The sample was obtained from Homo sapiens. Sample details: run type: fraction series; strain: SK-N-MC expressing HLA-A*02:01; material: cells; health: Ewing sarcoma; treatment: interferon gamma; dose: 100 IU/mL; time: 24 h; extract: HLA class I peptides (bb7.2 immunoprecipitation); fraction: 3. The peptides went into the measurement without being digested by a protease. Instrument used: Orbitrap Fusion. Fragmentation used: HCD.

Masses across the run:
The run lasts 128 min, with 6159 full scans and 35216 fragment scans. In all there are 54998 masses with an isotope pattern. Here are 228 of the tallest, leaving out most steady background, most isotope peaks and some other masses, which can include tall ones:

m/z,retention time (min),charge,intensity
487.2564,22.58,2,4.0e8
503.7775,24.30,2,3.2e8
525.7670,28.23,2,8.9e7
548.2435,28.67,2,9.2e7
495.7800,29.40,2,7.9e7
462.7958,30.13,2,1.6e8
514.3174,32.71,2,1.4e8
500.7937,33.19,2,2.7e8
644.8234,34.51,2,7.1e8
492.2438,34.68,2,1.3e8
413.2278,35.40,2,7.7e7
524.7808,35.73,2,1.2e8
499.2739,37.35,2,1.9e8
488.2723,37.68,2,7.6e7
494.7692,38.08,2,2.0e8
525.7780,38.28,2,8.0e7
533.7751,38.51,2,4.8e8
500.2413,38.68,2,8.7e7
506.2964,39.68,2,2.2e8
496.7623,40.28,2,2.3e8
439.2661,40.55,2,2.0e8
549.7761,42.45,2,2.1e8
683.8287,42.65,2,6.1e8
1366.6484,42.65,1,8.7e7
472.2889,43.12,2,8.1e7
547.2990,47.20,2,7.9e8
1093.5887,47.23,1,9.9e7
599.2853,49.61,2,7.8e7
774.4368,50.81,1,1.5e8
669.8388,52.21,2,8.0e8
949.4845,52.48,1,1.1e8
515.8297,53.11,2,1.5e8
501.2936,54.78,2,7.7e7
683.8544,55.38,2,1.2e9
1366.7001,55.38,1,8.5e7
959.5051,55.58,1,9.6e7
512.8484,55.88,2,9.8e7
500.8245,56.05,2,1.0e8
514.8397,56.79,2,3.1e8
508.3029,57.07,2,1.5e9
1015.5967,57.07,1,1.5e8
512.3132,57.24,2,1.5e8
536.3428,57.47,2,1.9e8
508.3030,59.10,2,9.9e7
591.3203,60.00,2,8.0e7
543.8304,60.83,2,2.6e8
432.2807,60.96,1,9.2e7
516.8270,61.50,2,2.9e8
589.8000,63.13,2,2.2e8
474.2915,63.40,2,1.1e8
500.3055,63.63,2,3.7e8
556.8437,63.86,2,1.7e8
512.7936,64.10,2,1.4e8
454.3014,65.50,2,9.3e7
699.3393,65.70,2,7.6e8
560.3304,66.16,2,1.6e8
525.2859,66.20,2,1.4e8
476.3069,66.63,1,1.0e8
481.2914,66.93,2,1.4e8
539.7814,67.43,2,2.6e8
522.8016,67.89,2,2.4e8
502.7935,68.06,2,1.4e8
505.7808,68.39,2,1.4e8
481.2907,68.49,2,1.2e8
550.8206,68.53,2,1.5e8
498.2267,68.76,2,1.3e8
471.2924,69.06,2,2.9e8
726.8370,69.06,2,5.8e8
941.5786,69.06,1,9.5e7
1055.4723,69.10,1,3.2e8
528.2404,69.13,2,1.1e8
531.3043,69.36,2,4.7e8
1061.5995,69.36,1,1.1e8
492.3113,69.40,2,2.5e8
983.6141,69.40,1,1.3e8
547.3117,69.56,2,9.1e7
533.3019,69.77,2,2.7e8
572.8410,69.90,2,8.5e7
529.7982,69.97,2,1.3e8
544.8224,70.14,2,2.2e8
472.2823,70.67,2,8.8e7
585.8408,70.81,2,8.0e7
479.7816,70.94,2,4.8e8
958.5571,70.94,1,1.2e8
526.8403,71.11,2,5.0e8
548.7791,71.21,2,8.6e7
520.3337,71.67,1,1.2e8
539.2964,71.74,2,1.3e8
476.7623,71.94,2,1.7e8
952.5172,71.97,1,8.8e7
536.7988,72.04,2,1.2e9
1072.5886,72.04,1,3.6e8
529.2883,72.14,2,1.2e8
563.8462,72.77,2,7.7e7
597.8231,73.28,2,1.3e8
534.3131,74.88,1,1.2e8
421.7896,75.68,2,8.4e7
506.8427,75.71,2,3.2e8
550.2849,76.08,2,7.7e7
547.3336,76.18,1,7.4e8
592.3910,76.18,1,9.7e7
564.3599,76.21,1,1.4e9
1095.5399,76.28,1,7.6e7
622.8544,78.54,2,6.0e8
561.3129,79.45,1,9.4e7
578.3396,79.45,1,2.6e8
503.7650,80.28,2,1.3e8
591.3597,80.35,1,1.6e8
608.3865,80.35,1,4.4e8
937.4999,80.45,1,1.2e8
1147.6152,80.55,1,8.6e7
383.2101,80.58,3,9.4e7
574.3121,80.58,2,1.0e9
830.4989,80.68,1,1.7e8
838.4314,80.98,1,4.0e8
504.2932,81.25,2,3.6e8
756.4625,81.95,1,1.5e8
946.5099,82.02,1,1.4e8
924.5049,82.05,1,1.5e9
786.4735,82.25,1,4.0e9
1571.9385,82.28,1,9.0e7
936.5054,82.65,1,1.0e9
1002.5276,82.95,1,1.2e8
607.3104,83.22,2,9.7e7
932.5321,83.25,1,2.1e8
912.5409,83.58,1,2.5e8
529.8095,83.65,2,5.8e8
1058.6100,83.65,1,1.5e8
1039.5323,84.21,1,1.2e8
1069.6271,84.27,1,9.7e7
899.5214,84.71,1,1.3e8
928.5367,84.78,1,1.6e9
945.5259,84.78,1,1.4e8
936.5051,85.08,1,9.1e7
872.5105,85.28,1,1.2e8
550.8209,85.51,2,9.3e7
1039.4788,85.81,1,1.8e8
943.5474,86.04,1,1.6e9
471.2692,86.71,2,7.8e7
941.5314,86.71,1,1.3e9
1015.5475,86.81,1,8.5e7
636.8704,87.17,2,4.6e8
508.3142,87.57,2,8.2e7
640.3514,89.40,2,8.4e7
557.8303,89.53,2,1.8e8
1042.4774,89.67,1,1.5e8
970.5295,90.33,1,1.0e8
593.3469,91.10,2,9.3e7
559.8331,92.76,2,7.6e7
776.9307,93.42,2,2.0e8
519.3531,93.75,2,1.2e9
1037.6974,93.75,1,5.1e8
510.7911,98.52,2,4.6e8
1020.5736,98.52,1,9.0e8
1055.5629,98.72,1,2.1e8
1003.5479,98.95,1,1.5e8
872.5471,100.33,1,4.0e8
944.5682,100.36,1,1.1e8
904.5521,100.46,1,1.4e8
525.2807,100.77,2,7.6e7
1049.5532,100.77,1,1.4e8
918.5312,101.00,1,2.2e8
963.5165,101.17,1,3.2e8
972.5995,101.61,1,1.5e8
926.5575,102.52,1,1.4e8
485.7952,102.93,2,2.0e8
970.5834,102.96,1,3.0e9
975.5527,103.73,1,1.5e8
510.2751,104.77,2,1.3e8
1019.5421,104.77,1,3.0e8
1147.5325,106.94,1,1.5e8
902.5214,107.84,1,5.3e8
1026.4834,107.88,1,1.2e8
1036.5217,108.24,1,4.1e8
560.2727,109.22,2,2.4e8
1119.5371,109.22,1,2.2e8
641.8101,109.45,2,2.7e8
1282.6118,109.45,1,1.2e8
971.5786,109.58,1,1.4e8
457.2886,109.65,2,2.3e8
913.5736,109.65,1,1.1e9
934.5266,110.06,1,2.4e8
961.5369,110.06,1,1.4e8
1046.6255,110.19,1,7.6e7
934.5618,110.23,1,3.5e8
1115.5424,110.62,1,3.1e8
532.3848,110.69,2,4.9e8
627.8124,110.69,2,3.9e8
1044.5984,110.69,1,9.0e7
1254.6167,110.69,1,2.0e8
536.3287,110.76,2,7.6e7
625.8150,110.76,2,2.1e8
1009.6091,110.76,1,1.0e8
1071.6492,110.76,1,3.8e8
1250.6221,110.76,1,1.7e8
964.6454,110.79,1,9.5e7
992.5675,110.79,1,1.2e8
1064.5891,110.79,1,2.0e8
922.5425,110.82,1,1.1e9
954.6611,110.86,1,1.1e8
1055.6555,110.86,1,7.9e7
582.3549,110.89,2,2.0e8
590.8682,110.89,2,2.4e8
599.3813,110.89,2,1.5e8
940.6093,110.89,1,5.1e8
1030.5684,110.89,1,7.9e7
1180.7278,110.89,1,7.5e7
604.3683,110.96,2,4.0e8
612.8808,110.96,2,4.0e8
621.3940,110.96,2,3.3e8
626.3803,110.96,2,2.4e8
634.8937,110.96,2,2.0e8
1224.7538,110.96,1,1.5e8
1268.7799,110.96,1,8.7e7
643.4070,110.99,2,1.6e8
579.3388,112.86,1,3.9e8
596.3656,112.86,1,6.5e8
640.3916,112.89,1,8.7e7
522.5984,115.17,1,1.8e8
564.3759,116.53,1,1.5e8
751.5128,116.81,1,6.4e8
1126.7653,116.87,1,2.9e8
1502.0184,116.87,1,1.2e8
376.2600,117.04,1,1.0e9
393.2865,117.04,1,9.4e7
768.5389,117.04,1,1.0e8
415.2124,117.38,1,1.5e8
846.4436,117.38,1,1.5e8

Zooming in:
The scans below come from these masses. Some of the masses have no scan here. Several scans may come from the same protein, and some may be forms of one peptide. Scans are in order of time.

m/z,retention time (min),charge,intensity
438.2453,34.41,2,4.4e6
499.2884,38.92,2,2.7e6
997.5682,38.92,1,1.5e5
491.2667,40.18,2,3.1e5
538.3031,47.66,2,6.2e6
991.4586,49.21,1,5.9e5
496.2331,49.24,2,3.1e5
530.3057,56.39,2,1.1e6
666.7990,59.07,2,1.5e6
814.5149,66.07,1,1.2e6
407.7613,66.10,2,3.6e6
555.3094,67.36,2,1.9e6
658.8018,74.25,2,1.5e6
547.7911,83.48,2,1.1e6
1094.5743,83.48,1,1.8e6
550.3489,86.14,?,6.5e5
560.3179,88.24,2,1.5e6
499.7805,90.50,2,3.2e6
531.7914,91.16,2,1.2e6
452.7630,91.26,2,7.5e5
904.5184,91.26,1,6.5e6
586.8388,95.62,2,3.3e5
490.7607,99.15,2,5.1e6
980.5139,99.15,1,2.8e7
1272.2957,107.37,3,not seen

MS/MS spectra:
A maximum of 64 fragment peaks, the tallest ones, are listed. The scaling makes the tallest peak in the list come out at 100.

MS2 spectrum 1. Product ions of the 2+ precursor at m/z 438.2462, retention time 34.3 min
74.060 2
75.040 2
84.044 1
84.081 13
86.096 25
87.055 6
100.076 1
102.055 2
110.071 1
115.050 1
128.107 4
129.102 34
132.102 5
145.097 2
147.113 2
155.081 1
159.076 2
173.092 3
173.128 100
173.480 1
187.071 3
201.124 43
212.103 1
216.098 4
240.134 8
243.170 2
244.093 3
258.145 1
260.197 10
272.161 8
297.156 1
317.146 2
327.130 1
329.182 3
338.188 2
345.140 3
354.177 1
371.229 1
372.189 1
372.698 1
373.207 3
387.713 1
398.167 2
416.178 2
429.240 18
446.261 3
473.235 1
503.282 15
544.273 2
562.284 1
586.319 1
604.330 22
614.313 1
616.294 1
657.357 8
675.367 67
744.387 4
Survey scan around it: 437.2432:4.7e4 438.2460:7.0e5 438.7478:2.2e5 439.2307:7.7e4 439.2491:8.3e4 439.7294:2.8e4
Interpretation: SLATGGEKL (99%)
Protein: Coatomer subunit epsilon (COPE, O14579)
Interpreted peaks: 173.128 is a2, 675.367 is y7, 201.124 is b2, 86.096 is immonium L/I, 604.330 is y6, 429.240 is p-H2O 2+, 503.282 is y5, 84.081 is immonium K-NH3, 260.197 is y2, 272.161 is b3, 240.134 is EK-H2O internal, 657.357 is y7-H2O, 87.055 is GG-CO internal, 132.102 is y1, 744.387 is b8, 216.098 is TGG internal, 446.261 is y4, 345.140 is TGGE internal, 173.092 is AT internal, 373.207 is b4, 329.182 is y7-H2O 2+, 244.093 is GGE internal, 187.071 is GE internal, 145.097 is AT-CO internal, 102.055 is immonium E, 159.076 is TG internal, 243.170 is y2-NH3, 74.060 is immonium T, 338.188 is y7 2+, 115.050 is GG internal, 372.698 is b8 2+, 616.294 is b7, 586.319 is y6-H2O, 258.145 is EK internal, 155.081 is AT-H2O internal, 372.189 is GGEK internal, 371.229 is y3-H2O, 84.044 is immonium E-H2O

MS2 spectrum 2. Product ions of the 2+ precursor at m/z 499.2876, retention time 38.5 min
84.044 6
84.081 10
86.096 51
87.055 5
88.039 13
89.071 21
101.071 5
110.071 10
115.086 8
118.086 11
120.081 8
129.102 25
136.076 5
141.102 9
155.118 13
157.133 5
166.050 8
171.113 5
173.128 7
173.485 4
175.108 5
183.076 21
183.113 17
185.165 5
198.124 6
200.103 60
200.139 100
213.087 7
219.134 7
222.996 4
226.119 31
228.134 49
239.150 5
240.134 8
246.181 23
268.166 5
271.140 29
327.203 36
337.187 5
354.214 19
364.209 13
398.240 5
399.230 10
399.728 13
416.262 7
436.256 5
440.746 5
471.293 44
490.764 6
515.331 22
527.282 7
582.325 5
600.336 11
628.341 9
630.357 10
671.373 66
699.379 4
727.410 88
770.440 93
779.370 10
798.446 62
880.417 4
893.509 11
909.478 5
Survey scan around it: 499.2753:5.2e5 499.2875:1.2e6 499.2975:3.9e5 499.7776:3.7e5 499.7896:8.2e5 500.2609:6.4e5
Interpretation: NLVAEPQKV (99%)
Protein: Condensin complex subunit 2 (NCAPH, Q15003)
Interpreted peaks: 200.139 is a2, 770.440 is y7, 671.373 is y6, 86.096 is immonium L/I, 228.134 is b2, 471.293 is y4, 327.203 is b3, 226.119 is PQ internal, 246.181 is y2, 354.214 is PQK internal, 118.086 is y1, 600.336 is y5, 84.081 is immonium K-NH3, 527.282 is b5, 84.044 is immonium E-H2O, 198.124 is PQ-CO internal, 440.746 is b8 2+, 582.325 is y5-H2O, 87.055 is a1, 398.240 is b4, 101.071 is immonium Q, 171.113 is VA internal
Probably co-isolated: AQAPDLQRV, 2+, precursor 499.27. Ions: 200.103 is b2, 271.140 is b3, 515.331 is y4, 630.357 is y5, 727.410 is y6, 798.446 is y7

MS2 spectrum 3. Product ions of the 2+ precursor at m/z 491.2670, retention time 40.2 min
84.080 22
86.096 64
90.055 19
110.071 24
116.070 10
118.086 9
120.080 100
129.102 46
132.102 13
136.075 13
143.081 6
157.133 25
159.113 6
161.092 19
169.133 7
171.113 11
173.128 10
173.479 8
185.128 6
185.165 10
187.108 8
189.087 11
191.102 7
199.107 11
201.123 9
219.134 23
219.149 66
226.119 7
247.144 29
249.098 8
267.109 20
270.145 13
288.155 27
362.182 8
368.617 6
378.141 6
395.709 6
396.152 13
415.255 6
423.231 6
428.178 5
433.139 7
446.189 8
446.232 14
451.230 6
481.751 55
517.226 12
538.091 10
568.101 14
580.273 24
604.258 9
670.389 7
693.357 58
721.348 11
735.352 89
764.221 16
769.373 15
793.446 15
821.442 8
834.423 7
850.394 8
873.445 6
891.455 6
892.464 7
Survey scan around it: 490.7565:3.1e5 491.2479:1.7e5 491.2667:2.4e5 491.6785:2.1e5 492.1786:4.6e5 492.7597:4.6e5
Interpretation: STVEKLYAA (95%)
Protein: NF-kappa-B inhibitor beta (NFKBIB, Q15653)
Interpreted peaks: 86.096 is immonium L/I, 288.155 is b3, 84.080 is immonium K-NH3, 90.055 is y1, 161.092 is y2, 793.446 is y7, 136.075 is immonium Y, 270.145 is b3-H2O, 189.087 is b2, 821.442 is b7, 143.081 is y2-H2O

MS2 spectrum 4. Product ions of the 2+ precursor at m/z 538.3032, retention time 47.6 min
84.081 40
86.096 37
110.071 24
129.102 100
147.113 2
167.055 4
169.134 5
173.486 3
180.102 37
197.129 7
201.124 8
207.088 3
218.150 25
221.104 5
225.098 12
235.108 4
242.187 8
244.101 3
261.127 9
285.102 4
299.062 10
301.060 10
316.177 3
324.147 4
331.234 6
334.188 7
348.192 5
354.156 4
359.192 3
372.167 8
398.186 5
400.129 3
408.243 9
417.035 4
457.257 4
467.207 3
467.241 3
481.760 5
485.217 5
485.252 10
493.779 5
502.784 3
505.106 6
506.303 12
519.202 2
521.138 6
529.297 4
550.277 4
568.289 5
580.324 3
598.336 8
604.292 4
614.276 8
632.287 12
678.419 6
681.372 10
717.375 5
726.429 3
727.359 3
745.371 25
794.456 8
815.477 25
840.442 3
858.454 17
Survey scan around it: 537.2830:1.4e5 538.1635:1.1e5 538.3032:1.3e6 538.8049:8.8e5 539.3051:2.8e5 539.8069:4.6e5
Interpretation: LM[Oxidation]HSFILKA (99%)
Protein: Dynein light chain roadblock-type 1 (DYNLRB1, Q9NP97)
Interpreted peaks: 84.081 is immonium K-NH3, 86.096 is immonium L/I, 218.150 is y2, 815.477 is y7, 745.371 is b6, 110.071 is immonium H, 858.454 is b7, 506.303 is p-CH4SO 2+, 632.287 is b5, 681.372 is b6-CH4SO, 485.252 is HSFI internal, 408.243 is y7 2+, 261.127 is b2, 794.456 is b7-CH4SO, 372.167 is HSF internal, 201.124 is y2-NH3, 614.276 is b5-H2O, 197.129 is b2-CH4SO, 334.188 is b3-CH4SO, 678.419 is y6, 331.234 is y3, 568.289 is b5-CH4SO, 398.186 is b3, 485.217 is b4, 348.192 is SFI internal, 493.779 is b8 2+, 481.760 is y8 2+, 717.375 is a6, 354.156 is HSF-H2O internal, 529.297 is p-H2O 2+, 604.292 is a5, 727.359 is b6-H2O, 467.207 is b4-H2O, 840.442 is b7-H2O, 519.202 is M[Oxidation]HSF internal

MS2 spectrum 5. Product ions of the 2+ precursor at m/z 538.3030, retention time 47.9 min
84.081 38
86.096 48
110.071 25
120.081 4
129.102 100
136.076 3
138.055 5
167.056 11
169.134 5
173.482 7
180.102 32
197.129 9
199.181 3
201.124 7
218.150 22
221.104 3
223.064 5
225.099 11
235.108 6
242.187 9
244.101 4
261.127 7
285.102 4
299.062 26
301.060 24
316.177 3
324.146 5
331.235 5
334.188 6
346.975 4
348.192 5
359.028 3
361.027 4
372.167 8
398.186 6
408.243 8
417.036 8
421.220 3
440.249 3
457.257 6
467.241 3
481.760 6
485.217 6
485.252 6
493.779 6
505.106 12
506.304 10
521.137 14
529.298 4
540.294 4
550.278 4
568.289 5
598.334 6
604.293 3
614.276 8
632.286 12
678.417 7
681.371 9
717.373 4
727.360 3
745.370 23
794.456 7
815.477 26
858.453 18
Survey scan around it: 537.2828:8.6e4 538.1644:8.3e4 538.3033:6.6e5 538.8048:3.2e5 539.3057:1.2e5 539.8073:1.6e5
The same precursor as scan 4 and at about the same time. Recurring here: scan 4's b7, b8 2+, y2, y3, y6, y7, y7 2+ and y8 2+.
Interpretation: LM[Oxidation]HSFILKA (99%)
Protein: Dynein light chain roadblock-type 1 (DYNLRB1, Q9NP97)
Interpreted peaks: 86.096 is immonium L/I, 84.081 is immonium K-NH3, 815.477 is y7, 110.071 is immonium H, 745.370 is b6, 218.150 is y2, 858.453 is b7, 632.286 is b5, 506.304 is p-CH4SO 2+, 197.129 is b2-CH4SO, 681.371 is b6-CH4SO, 372.167 is HSF internal, 614.276 is b5-H2O, 408.243 is y7 2+, 261.127 is b2, 678.417 is y6, 201.124 is y2-NH3, 794.456 is b7-CH4SO, 334.188 is b3-CH4SO, 485.217 is b4, 485.252 is HSFI internal, 481.760 is y8 2+, 398.186 is b3, 493.779 is b8 2+, 331.235 is y3, 568.289 is b5-CH4SO, 348.192 is SFI internal, 529.298 is p-H2O 2+, 120.081 is immonium F, 717.373 is a6, 727.360 is b6-H2O, 421.220 is b4-CH4SO, 604.293 is a5

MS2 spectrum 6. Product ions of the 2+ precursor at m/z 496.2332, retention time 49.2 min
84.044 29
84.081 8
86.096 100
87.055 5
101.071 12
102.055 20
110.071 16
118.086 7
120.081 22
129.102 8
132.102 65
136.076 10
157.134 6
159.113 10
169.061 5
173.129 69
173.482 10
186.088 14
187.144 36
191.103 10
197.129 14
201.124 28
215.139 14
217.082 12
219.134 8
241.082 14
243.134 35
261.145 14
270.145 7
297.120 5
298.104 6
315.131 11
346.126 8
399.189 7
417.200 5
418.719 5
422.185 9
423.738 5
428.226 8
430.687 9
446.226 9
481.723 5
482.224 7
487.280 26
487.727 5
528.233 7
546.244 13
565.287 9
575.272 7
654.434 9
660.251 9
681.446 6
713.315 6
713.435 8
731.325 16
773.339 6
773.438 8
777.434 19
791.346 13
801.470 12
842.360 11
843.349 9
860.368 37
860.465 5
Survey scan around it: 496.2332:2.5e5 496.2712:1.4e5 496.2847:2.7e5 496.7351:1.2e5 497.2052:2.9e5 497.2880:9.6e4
Interpretation: SLSEEGQEL (99%)
Protein: E3 ubiquitin-protein ligase Mdm2 (MDM2, Q00987)
Interpreted peaks: 86.096 is immonium L/I, 173.129 is a2, 132.102 is y1, 860.368 is b8, 243.134 is y2-H2O, 84.044 is immonium E-H2O, 201.124 is b2, 102.055 is immonium E, 731.325 is b7, 186.088 is GQ internal, 261.145 is y2, 546.244 is b5, 791.346 is y7, 101.071 is immonium Q, 217.082 is SE internal, 842.360 is b8-H2O, 315.131 is EGQ internal, 843.349 is b8-NH3, 446.226 is y4, 346.126 is SEE internal, 528.233 is b5-H2O, 270.145 is b3-H2O, 575.272 is y5, 399.189 is b4-H2O, 713.315 is b7-H2O, 773.339 is y7-H2O, 417.200 is b4, 297.120 is EGQ-H2O internal, 487.727 is p-NH3 2+

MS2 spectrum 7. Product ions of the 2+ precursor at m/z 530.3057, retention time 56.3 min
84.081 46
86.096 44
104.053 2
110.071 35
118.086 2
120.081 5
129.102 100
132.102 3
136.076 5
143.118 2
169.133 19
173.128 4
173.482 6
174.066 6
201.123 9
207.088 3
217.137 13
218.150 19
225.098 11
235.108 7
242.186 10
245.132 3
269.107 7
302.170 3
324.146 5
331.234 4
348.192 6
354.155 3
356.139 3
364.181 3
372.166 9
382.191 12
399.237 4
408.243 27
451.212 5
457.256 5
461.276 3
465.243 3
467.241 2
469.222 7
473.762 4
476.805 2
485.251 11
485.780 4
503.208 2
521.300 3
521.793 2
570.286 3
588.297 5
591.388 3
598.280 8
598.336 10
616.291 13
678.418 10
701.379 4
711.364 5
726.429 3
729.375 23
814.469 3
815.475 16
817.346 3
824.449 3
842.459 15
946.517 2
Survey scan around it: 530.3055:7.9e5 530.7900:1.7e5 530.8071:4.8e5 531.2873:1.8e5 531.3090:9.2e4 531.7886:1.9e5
Relative to scan 5, this peptide measures about 15.99 Da lighter. The peaks in common include that scan's y2, y3, y6, y7 and y7 2+. Shifted by that mass: scan 5's b2 to 245.132, b3 to 382.191, b4 to 469.222, b5 to 616.291, b6 to 729.375.
Interpretation: LMHSFILKA (99%)
Protein: Dynein light chain roadblock-type 1 (DYNLRB1, Q9NP97)
Interpreted peaks: 84.081 is immonium K-NH3, 86.096 is immonium L/I, 110.071 is immonium H, 408.243 is y7 2+, 729.375 is b6, 218.150 is y2, 815.475 is y7, 842.459 is b7, 217.137 is a2, 616.291 is b5, 382.191 is b3, 225.098 is HS internal, 485.251 is HSFI internal, 242.186 is LK internal, 678.418 is y6, 372.166 is HSF internal, 201.123 is y2-NH3, 598.280 is b5-H2O, 235.108 is SF internal, 469.222 is b4, 269.107 is MH internal, 348.192 is SFI internal, 588.297 is a5, 711.364 is b6-H2O, 451.212 is b4-H2O, 120.081 is immonium F, 701.379 is a6, 473.762 is y8 2+, 485.780 is b8 2+, 399.237 is y7-H2O 2+, 331.234 is y3, 814.469 is a7, 824.449 is b7-H2O, 356.139 is MHS internal, 364.181 is b3-H2O, 207.088 is HS-H2O internal, 521.300 is p-H2O 2+, 591.388 is y5, 461.276 is SFIL internal, 245.132 is b2, 354.155 is HSF-H2O internal, 946.517 is y8, 521.793 is p-NH3 2+, 503.208 is MHSF internal, 104.053 is immonium M

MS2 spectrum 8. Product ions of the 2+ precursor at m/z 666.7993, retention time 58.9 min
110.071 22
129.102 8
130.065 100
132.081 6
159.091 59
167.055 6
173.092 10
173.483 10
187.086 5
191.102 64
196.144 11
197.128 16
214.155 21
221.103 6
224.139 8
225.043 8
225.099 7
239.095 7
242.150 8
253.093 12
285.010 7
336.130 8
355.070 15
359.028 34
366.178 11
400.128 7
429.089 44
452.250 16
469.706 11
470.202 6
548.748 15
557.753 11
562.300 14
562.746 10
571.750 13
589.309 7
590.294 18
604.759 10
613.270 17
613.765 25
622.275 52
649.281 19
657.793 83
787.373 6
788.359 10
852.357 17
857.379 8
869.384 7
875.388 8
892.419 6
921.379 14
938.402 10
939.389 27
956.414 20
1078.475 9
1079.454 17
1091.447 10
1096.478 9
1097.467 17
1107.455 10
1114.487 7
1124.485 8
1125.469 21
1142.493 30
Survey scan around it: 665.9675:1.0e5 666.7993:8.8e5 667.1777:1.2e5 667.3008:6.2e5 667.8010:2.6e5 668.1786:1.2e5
Interpretation: QLLDHM[Oxidation]DSWTA (99%)
Protein: Transmembrane protein 209 (TMEM209, Q96SK2)
Interpreted peaks: 657.793 is p-H2O 2+, 191.102 is y2, 159.091 is immonium W, 622.275 is b10 2+, 1142.493 is b9, 939.389 is b8-NH3, 613.765 is b10-NH3 2+, 110.071 is immonium H, 214.155 is a2, 1125.469 is b9-NH3, 956.414 is b8, 590.294 is b5-NH3, 613.270 is b10-H2O 2+, 852.357 is b7-NH3, 452.250 is b4-H2O, 571.750 is b9 2+, 253.093 is DH internal, 469.706 is b8-H2O 2+, 366.178 is LDH internal, 938.402 is b8-H2O, 1091.447 is y9, 562.746 is b9-H2O 2+, 173.092 is y2-H2O, 242.150 is b2, 224.139 is b2-H2O, 1124.485 is b9-H2O, 225.099 is DH-CO internal, 869.384 is b7, 589.309 is b5-H2O, 400.128 is DHM[Oxidation] internal, 470.202 is b8-NH3 2+, 892.419 is b8-CH4SO

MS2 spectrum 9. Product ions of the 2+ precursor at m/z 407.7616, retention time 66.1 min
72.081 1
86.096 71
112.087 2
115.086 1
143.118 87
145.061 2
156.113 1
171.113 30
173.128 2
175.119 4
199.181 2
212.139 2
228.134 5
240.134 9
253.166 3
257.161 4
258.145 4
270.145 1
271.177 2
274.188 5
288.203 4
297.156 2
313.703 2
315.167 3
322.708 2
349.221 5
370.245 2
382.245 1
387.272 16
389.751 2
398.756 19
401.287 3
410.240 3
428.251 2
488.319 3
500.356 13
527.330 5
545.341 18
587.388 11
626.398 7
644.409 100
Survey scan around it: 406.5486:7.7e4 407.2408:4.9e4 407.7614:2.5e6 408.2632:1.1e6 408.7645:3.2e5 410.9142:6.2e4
Interpretation: GLGSIIRV (99%)
Protein: Actin-related protein 2/3 complex subunit 5-like protein (ARPC5L, Q9BPX5)
Interpreted peaks: 644.409 is y6, 143.118 is a2, 86.096 is immonium L/I, 171.113 is b2, 398.756 is p-H2O 2+, 387.272 is y3, 500.356 is y4, 587.388 is y5, 240.134 is LGS-H2O internal, 626.398 is y6-H2O, 228.134 is b3, 349.221 is b7 2+, 274.188 is y2, 258.145 is LGS internal, 257.161 is y2-NH3, 315.167 is b4, 410.240 is b5-H2O, 313.703 is y6-H2O 2+, 370.245 is y3-NH3, 428.251 is b5, 297.156 is b4-H2O, 112.087 is immonium R-NH3, 322.708 is y6 2+, 145.061 is GS internal, 72.081 is immonium V

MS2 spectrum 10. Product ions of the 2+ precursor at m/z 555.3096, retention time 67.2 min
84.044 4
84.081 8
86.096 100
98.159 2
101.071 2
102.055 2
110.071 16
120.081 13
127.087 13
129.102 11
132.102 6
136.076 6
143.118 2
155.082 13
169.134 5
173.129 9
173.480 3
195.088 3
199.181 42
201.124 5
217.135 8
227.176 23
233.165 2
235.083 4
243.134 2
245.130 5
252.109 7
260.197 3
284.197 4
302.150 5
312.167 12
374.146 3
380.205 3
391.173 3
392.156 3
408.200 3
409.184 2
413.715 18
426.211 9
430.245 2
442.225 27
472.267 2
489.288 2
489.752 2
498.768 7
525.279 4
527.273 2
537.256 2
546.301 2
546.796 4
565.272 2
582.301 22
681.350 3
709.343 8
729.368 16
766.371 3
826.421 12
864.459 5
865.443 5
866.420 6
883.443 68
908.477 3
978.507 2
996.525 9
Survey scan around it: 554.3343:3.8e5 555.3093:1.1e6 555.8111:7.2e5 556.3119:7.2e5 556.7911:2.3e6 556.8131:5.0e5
Interpretation: ILGPFGVNHGV (99%)
Protein: Protein-L-isoaspartate O-methyltransferase domain-containing protein 2 (PCMTD2, Q9NV79)
Interpreted peaks: 86.096 is immonium L/I, 883.443 is y9, 199.181 is a2, 442.225 is y9 2+, 227.176 is b2, 582.301 is y6, 413.715 is y8 2+, 110.071 is immonium H, 729.368 is y7, 155.082 is GP internal, 120.081 is immonium F, 127.087 is GP-CO internal, 312.167 is y3, 826.421 is y8, 426.211 is y4, 996.525 is y10, 217.135 is PF-CO internal, 498.768 is y10 2+, 252.109 is NH internal, 866.420 is y9-NH3, 302.150 is GPF internal, 245.130 is PF internal, 284.197 is b3, 525.279 is y5, 546.796 is p-NH3 2+, 195.088 is HG internal, 408.200 is y4-H2O, 409.184 is y4-NH3, 546.301 is p-H2O 2+, 565.272 is y6-NH3

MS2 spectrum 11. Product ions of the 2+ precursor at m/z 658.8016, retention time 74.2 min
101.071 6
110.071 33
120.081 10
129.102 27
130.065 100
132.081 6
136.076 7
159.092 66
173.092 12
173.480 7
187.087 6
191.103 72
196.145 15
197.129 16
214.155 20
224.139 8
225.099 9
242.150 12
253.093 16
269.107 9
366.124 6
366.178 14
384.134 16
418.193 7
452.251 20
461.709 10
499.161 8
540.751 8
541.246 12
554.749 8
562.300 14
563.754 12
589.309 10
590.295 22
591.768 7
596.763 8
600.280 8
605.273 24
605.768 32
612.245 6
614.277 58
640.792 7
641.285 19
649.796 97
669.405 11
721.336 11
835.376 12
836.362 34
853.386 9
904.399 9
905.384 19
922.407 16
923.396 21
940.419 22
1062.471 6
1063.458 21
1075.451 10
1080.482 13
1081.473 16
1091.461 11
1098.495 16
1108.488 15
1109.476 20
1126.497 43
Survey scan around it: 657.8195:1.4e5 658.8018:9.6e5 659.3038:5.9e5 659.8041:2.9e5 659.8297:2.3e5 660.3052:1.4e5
Against scan 8, this peptide measures about 16.00 Da lighter. Recurring here: scan 8's b2 and y2. Shifted by that mass, divided by the ion's charge: scan 8's b7 to 853.386, b8 to 940.419, b9 to 1126.497, b9 2+ to 563.754, b10 2+ to 614.277.
Interpretation: QLLDHMDSWTA (99%)
Protein: Transmembrane protein 209 (TMEM209, Q96SK2)
Interpreted peaks: 649.796 is p-H2O 2+, 191.103 is y2, 159.092 is immonium W, 614.277 is b10 2+, 1126.497 is b9, 836.362 is b7-NH3, 110.071 is immonium H, 605.768 is b10-NH3 2+, 605.273 is b10-H2O 2+, 940.419 is b8, 590.295 is b5-NH3, 923.396 is b8-NH3, 214.155 is a2, 452.251 is b4-H2O, 1109.476 is b9-NH3, 253.093 is DH internal, 384.134 is DHM internal, 922.407 is b8-H2O, 1108.488 is b9-H2O, 366.178 is LDH internal, 563.754 is b9 2+, 173.092 is y2-H2O, 242.150 is b2, 835.376 is b7-H2O, 721.336 is b6-NH3, 589.309 is b5-H2O, 461.709 is b8-H2O 2+, 1075.451 is y9, 853.386 is b7, 225.099 is DH-CO internal, 269.107 is HM internal, 499.161 is DHMD internal, 224.139 is b2-H2O, 554.749 is b9-H2O 2+, 418.193 is b7-H2O 2+, 101.071 is a1

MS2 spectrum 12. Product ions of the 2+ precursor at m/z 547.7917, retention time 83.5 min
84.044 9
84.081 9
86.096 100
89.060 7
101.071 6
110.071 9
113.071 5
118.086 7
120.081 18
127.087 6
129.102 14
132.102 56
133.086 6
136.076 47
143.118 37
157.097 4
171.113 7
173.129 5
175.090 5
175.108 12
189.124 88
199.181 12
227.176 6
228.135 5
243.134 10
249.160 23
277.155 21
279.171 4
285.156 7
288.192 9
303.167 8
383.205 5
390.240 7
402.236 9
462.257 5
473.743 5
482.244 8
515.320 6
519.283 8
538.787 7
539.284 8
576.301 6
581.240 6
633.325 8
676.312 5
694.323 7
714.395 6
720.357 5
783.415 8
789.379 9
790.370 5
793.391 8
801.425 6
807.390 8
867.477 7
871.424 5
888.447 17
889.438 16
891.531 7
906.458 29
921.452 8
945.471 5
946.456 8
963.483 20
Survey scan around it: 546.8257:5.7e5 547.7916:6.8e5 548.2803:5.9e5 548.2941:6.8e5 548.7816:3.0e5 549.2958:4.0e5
Interpretation: YLLENSSVGL (99%)
Protein: Ryanodine receptor 2 (RYR2, Q92736) (or a close relative)
Interpreted peaks: 86.096 is immonium L/I, 189.124 is y2, 132.102 is y1, 136.076 is immonium Y, 906.458 is b8, 249.160 is a2, 277.155 is b2, 963.483 is b9, 888.447 is b8-H2O, 889.438 is b8-NH3, 129.102 is VG-CO internal, 199.181 is LL-CO internal, 243.134 is LE internal, 288.192 is y3, 84.044 is immonium E-H2O, 789.379 is b7-H2O, 519.283 is b4, 633.325 is b5, 946.456 is b9-NH3, 539.284 is p-H2O 2+ 13C, 807.390 is b7, 171.113 is y2-H2O, 538.787 is p-H2O 2+, 390.240 is b3, 576.301 is y6, 227.176 is LL internal, 462.257 is y5, 720.357 is b6, 945.471 is b9-H2O, 790.370 is b7-NH3, 157.097 is VG internal

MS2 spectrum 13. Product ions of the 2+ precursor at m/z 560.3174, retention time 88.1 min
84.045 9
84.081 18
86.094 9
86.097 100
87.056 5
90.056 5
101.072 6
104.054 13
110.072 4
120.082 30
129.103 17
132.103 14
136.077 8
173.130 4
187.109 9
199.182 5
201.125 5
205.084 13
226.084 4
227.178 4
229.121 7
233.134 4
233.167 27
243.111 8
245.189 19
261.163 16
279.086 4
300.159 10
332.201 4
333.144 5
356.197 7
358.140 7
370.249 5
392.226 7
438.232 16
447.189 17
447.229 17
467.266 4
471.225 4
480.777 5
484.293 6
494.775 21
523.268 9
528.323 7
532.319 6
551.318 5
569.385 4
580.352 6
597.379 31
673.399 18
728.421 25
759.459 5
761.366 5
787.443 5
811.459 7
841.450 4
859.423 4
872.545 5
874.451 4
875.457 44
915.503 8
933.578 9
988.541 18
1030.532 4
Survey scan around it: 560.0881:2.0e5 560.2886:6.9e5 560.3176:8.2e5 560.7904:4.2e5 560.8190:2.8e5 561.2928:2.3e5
Interpretation: KLQNIMM[Oxidation]LL (99%)
Protein: Lymphoid-specific helicase (HELLS, Q9NRZ9)
Interpreted peaks: 86.097 is immonium L/I, 875.457 is b7, 597.379 is b5, 728.421 is b6, 494.775 is b8 2+, 245.189 is y2, 988.541 is b8, 84.081 is immonium K-NH3, 438.232 is b7 2+, 132.103 is y1, 104.054 is immonium M, 523.268 is y4, 84.045 is immonium Q-NH3, 243.111 is QN internal, 811.459 is b7-CH4SO, 528.323 is p-CH4SO 2+, 392.226 is y3, 356.197 is b6-NH3 2+, 580.352 is b5-NH3, 484.293 is b4, 101.072 is immonium Q, 370.249 is b3, 551.318 is p-H2O 2+, 87.056 is immonium N, 279.086 is MM[Oxidation] internal, 467.266 is b4-NH3, 569.385 is a5, 227.178 is y2-H2O
Probably co-isolated: FIADILNQDA, 2+, precursor 560.29. Ions: 90.056 is y1, 205.084 is y2, 261.163 is b2, 332.201 is b3, 333.144 is y3, 447.189 is y4, 447.229 is b4, 673.399 is b6, 787.443 is b7, 859.423 is y8, 915.503 is b8, 1030.532 is b9

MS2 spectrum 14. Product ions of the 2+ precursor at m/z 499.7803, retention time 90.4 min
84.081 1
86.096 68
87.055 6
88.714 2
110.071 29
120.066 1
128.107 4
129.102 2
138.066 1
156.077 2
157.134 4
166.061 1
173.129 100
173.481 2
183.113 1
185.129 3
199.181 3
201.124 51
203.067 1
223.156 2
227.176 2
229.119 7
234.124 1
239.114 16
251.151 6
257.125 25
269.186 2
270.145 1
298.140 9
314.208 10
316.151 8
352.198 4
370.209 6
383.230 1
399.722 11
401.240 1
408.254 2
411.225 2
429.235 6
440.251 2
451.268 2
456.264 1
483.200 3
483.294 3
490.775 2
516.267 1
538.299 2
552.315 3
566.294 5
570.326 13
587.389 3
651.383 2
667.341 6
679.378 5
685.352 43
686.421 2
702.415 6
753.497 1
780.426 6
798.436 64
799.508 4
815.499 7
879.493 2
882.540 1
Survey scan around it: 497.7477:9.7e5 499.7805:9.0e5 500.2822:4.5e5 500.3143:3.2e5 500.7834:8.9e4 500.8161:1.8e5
Interpretation: SLIDSLLHT (99%)
Protein: Ryanodine receptor 2 (RYR2, Q92736)
Interpreted peaks: 173.129 is a2, 86.096 is immonium L/I, 798.436 is y7, 201.124 is b2, 685.352 is y6, 110.071 is immonium H, 257.125 is y2, 239.114 is y2-H2O, 570.326 is y5, 399.722 is y7 2+, 314.208 is b3, 298.140 is IDS-H2O internal, 316.151 is IDS internal, 229.119 is ID internal, 370.209 is y3, 429.235 is b4, 667.341 is y6-H2O, 780.426 is y7-H2O, 251.151 is LH internal, 352.198 is y3-H2O, 552.315 is y5-H2O, 483.294 is y4, 199.181 is LI-CO internal, 440.251 is b8 2+, 490.775 is p-H2O 2+, 411.225 is b4-H2O, 223.156 is LH-CO internal, 227.176 is LI internal, 879.493 is b8, 451.268 is SLLH internal, 183.113 is b2-H2O, 120.066 is y1, 203.067 is DS internal, 401.240 is a4, 456.264 is y8 2+, 516.267 is b5
Probably co-isolated: SIIGRLLEV, 2+, precursor 500.31. Ions: 686.421 is y6, 753.497 is b7, 799.508 is y7, 882.540 is b8

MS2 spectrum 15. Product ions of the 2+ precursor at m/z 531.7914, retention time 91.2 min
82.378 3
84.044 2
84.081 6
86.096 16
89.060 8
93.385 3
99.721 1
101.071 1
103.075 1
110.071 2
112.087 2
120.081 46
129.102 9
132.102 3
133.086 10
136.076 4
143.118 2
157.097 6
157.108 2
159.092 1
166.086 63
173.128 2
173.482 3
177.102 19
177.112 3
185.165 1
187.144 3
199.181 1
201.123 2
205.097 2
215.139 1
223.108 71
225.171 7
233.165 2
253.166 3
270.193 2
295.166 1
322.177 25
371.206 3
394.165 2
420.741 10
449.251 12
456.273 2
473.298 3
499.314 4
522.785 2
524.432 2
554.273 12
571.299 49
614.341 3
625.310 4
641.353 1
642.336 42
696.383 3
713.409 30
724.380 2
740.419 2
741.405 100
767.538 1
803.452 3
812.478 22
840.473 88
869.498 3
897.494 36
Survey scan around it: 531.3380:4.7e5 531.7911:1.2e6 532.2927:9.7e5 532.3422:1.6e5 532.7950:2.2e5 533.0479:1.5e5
Interpretation: RLWDAVVGF (99%)
Protein: Ryanodine receptor 2 (RYR2, Q92736) (or a close relative)
Interpreted peaks: 741.405 is b6, 840.473 is b7, 223.108 is y2, 166.086 is y1, 571.299 is b4, 120.081 is immonium F, 642.336 is b5, 897.494 is b8, 713.409 is a6, 322.177 is y3, 812.478 is a7, 86.096 is immonium L/I, 554.273 is b4-NH3, 449.251 is b8 2+, 420.741 is b7 2+, 129.102 is VG-CO internal, 157.097 is VG internal, 625.310 is b5-NH3, 371.206 is b6 2+, 253.166 is b2-NH3, 614.341 is a5, 869.498 is a8, 522.785 is p-H2O 2+, 456.273 is b3, 205.097 is y2-H2O, 724.380 is b6-NH3, 270.193 is b2, 112.087 is immonium R-NH3, 159.092 is immonium W

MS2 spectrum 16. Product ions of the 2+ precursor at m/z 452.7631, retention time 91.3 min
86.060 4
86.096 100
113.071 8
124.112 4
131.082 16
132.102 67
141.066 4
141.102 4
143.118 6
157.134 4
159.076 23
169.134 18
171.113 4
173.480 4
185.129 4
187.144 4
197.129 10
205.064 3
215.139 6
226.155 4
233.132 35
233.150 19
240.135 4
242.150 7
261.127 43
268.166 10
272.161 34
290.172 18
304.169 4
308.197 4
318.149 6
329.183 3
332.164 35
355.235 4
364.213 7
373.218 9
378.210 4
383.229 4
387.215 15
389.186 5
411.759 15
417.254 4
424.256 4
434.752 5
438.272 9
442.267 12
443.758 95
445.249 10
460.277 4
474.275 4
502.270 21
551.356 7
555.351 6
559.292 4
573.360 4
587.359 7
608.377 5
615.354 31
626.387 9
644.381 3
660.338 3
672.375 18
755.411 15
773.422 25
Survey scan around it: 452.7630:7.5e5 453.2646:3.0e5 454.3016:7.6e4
Interpretation: M[Oxidation]LAIGIGTL (99%)
Protein: NADH dehydrogenase [ubiquinone] 1 alpha subcomplex subunit 13 (NDUFA13, Q9P0J0)
Interpreted peaks: 86.096 is immonium L/I, 443.758 is p-H2O 2+, 132.102 is y1, 261.127 is b2, 233.132 is a2, 332.164 is b3, 272.161 is y3-H2O, 615.354 is b6, 773.422 is b8, 159.076 is GT internal, 502.270 is b5, 233.150 is y2, 290.172 is y3, 672.375 is b7, 131.082 is GT-CO internal, 755.411 is b8-H2O, 442.267 is y5-H2O, 197.129 is b2-CH4SO, 268.166 is b3-CH4SO, 445.249 is b4, 626.387 is y7-H2O, 438.272 is b5-CH4SO, 587.359 is a6, 551.356 is b6-CH4SO, 242.150 is AIG internal, 555.351 is y6-H2O, 143.118 is IG-CO internal, 215.139 is y2-H2O, 608.377 is b7-CH4SO, 417.254 is a4, 573.360 is y6, 355.235 is LAIG internal, 157.134 is LA-CO internal, 304.169 is a3, 171.113 is IG internal, 185.129 is LA internal, 474.275 is a5, 460.277 is y5, 141.066 is GT-H2O internal, 329.183 is GIGT internal, 644.381 is a7

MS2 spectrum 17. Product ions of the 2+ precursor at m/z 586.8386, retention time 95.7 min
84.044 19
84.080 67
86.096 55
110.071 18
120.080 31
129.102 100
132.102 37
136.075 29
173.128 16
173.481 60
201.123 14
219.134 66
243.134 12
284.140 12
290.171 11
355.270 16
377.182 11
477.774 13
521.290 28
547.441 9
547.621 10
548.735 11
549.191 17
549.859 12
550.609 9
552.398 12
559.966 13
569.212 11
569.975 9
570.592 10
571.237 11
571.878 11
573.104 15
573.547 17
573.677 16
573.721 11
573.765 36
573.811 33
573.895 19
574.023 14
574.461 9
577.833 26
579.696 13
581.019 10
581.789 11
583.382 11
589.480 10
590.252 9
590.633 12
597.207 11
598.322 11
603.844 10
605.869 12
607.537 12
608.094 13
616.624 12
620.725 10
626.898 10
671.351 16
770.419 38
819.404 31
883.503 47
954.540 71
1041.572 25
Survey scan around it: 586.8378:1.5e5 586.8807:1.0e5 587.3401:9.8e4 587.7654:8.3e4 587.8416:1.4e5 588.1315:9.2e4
Interpretation: KLWNEVLASL (99%)
Protein: E3 ubiquitin-protein ligase UHRF1 (UHRF1, Q96T88)
Interpreted peaks: 954.540 is b8, 84.080 is immonium K-NH3, 219.134 is y2, 86.096 is immonium L/I, 883.503 is b7, 770.419 is b6, 132.102 is y1, 521.290 is b9 2+, 577.833 is p-H2O 2+, 1041.572 is b9, 84.044 is immonium E-H2O, 671.351 is b5, 201.123 is y2-H2O, 477.774 is b8 2+, 290.171 is y3

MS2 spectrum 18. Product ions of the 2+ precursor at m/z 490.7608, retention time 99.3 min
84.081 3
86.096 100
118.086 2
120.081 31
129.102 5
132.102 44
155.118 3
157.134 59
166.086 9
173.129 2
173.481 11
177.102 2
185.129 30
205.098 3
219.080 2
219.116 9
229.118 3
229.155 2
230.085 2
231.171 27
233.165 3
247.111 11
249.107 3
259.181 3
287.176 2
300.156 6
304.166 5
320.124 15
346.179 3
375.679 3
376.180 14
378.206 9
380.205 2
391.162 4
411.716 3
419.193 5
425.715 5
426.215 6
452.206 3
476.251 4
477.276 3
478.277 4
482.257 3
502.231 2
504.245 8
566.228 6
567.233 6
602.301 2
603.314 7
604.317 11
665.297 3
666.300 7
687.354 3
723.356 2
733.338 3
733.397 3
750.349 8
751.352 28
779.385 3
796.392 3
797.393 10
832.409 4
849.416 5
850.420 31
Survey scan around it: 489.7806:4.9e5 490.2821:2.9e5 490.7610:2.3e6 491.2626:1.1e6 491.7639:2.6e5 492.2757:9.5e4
Interpretation: ALDGFVM[Oxidation]VL (99%)
Protein: Hypoxia-inducible factor 1-alpha (HIF1A, Q16665)
Interpreted peaks: 86.096 is immonium L/I, 157.134 is a2, 132.102 is y1, 120.081 is immonium F, 185.129 is b2, 231.171 is y2, 320.124 is DGF internal, 247.111 is VM[Oxidation] internal, 378.206 is y3, 219.116 is VM[Oxidation]-CO internal, 750.349 is b7, 504.245 is b5, 603.314 is b6, 300.156 is b3, 419.193 is DGFV internal, 849.416 is b8, 304.166 is GFV internal, 476.251 is a5, 205.098 is GF internal, 477.276 is y4, 346.179 is VM[Oxidation]V internal, 229.118 is LD internal, 796.392 is y7, 177.102 is GF-CO internal

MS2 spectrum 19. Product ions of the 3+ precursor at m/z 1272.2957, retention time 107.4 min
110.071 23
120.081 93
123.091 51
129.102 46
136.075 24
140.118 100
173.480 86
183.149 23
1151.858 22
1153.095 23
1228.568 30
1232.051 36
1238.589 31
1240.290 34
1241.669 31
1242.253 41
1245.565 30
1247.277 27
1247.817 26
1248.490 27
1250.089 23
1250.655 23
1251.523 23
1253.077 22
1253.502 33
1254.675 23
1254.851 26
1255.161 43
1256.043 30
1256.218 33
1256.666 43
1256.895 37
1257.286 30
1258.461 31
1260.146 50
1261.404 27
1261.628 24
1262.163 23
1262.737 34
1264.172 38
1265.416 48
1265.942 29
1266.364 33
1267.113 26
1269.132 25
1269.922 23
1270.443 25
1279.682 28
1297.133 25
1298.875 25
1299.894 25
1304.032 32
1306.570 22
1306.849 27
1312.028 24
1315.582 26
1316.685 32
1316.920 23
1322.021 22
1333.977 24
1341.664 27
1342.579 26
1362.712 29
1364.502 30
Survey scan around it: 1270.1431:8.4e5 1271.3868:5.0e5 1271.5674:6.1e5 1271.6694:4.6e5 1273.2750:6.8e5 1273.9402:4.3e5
Interpretation: no confident match

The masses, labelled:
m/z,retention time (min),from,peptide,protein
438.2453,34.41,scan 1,SLATGGEKL,COPE
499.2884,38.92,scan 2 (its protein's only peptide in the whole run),NLVAEPQKV,NCAPH (rests on one peptide)
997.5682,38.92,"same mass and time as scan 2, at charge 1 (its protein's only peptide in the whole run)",NLVAEPQKV,NCAPH (rests on one peptide)
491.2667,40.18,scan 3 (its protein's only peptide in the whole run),STVEKLYAA,NFKBIB (rests on one peptide)
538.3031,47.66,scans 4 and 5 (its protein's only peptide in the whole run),LM[Oxidation]HSFILKA,DYNLRB1 (rests on one peptide)
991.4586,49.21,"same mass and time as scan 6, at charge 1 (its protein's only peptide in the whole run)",SLSEEGQEL,MDM2 (rests on one peptide)
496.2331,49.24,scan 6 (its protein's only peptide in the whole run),SLSEEGQEL,MDM2 (rests on one peptide)
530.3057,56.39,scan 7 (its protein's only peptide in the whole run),LMHSFILKA,DYNLRB1 (rests on one peptide)
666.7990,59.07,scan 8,QLLDHM[Oxidation]DSWTA,TMEM209
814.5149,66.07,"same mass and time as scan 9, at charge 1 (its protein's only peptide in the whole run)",GLGSIIRV,ARPC5L (rests on one peptide)
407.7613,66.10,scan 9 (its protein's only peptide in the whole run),GLGSIIRV,ARPC5L (rests on one peptide)
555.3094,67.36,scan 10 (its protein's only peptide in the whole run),ILGPFGVNHGV,PCMTD2 (rests on one peptide)
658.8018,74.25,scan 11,QLLDHMDSWTA,TMEM209
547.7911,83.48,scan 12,YLLENSSVGL,RYR2 (or a close relative)
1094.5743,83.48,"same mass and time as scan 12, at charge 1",YLLENSSVGL,RYR2 (or a close relative)
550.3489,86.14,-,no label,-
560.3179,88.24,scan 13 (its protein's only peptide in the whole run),KLQNIMM[Oxidation]LL,HELLS (rests on one peptide)
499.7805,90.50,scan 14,SLIDSLLHT,RYR2
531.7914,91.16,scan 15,RLWDAVVGF,RYR2 (or a close relative)
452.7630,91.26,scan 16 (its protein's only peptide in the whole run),M[Oxidation]LAIGIGTL,NDUFA13 (rests on one peptide)
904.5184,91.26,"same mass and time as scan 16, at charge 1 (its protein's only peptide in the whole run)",M[Oxidation]LAIGIGTL,NDUFA13 (rests on one peptide)
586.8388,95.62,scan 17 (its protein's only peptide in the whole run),KLWNEVLASL,UHRF1 (rests on one peptide)
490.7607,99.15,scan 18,ALDGFVM[Oxidation]VL,HIF1A
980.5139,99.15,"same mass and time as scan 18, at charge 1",ALDGFVM[Oxidation]VL,HIF1A
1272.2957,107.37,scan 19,no label,-

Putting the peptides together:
- Scans 12, 14 and 15: 3 peptides of Ryanodine receptor 2 (RYR2, Q92736). These scans cover residues 2220-2229, 2543-2551 and 3939-3947 of its 4967 residues. 2 of the peptides could also come from a close relative.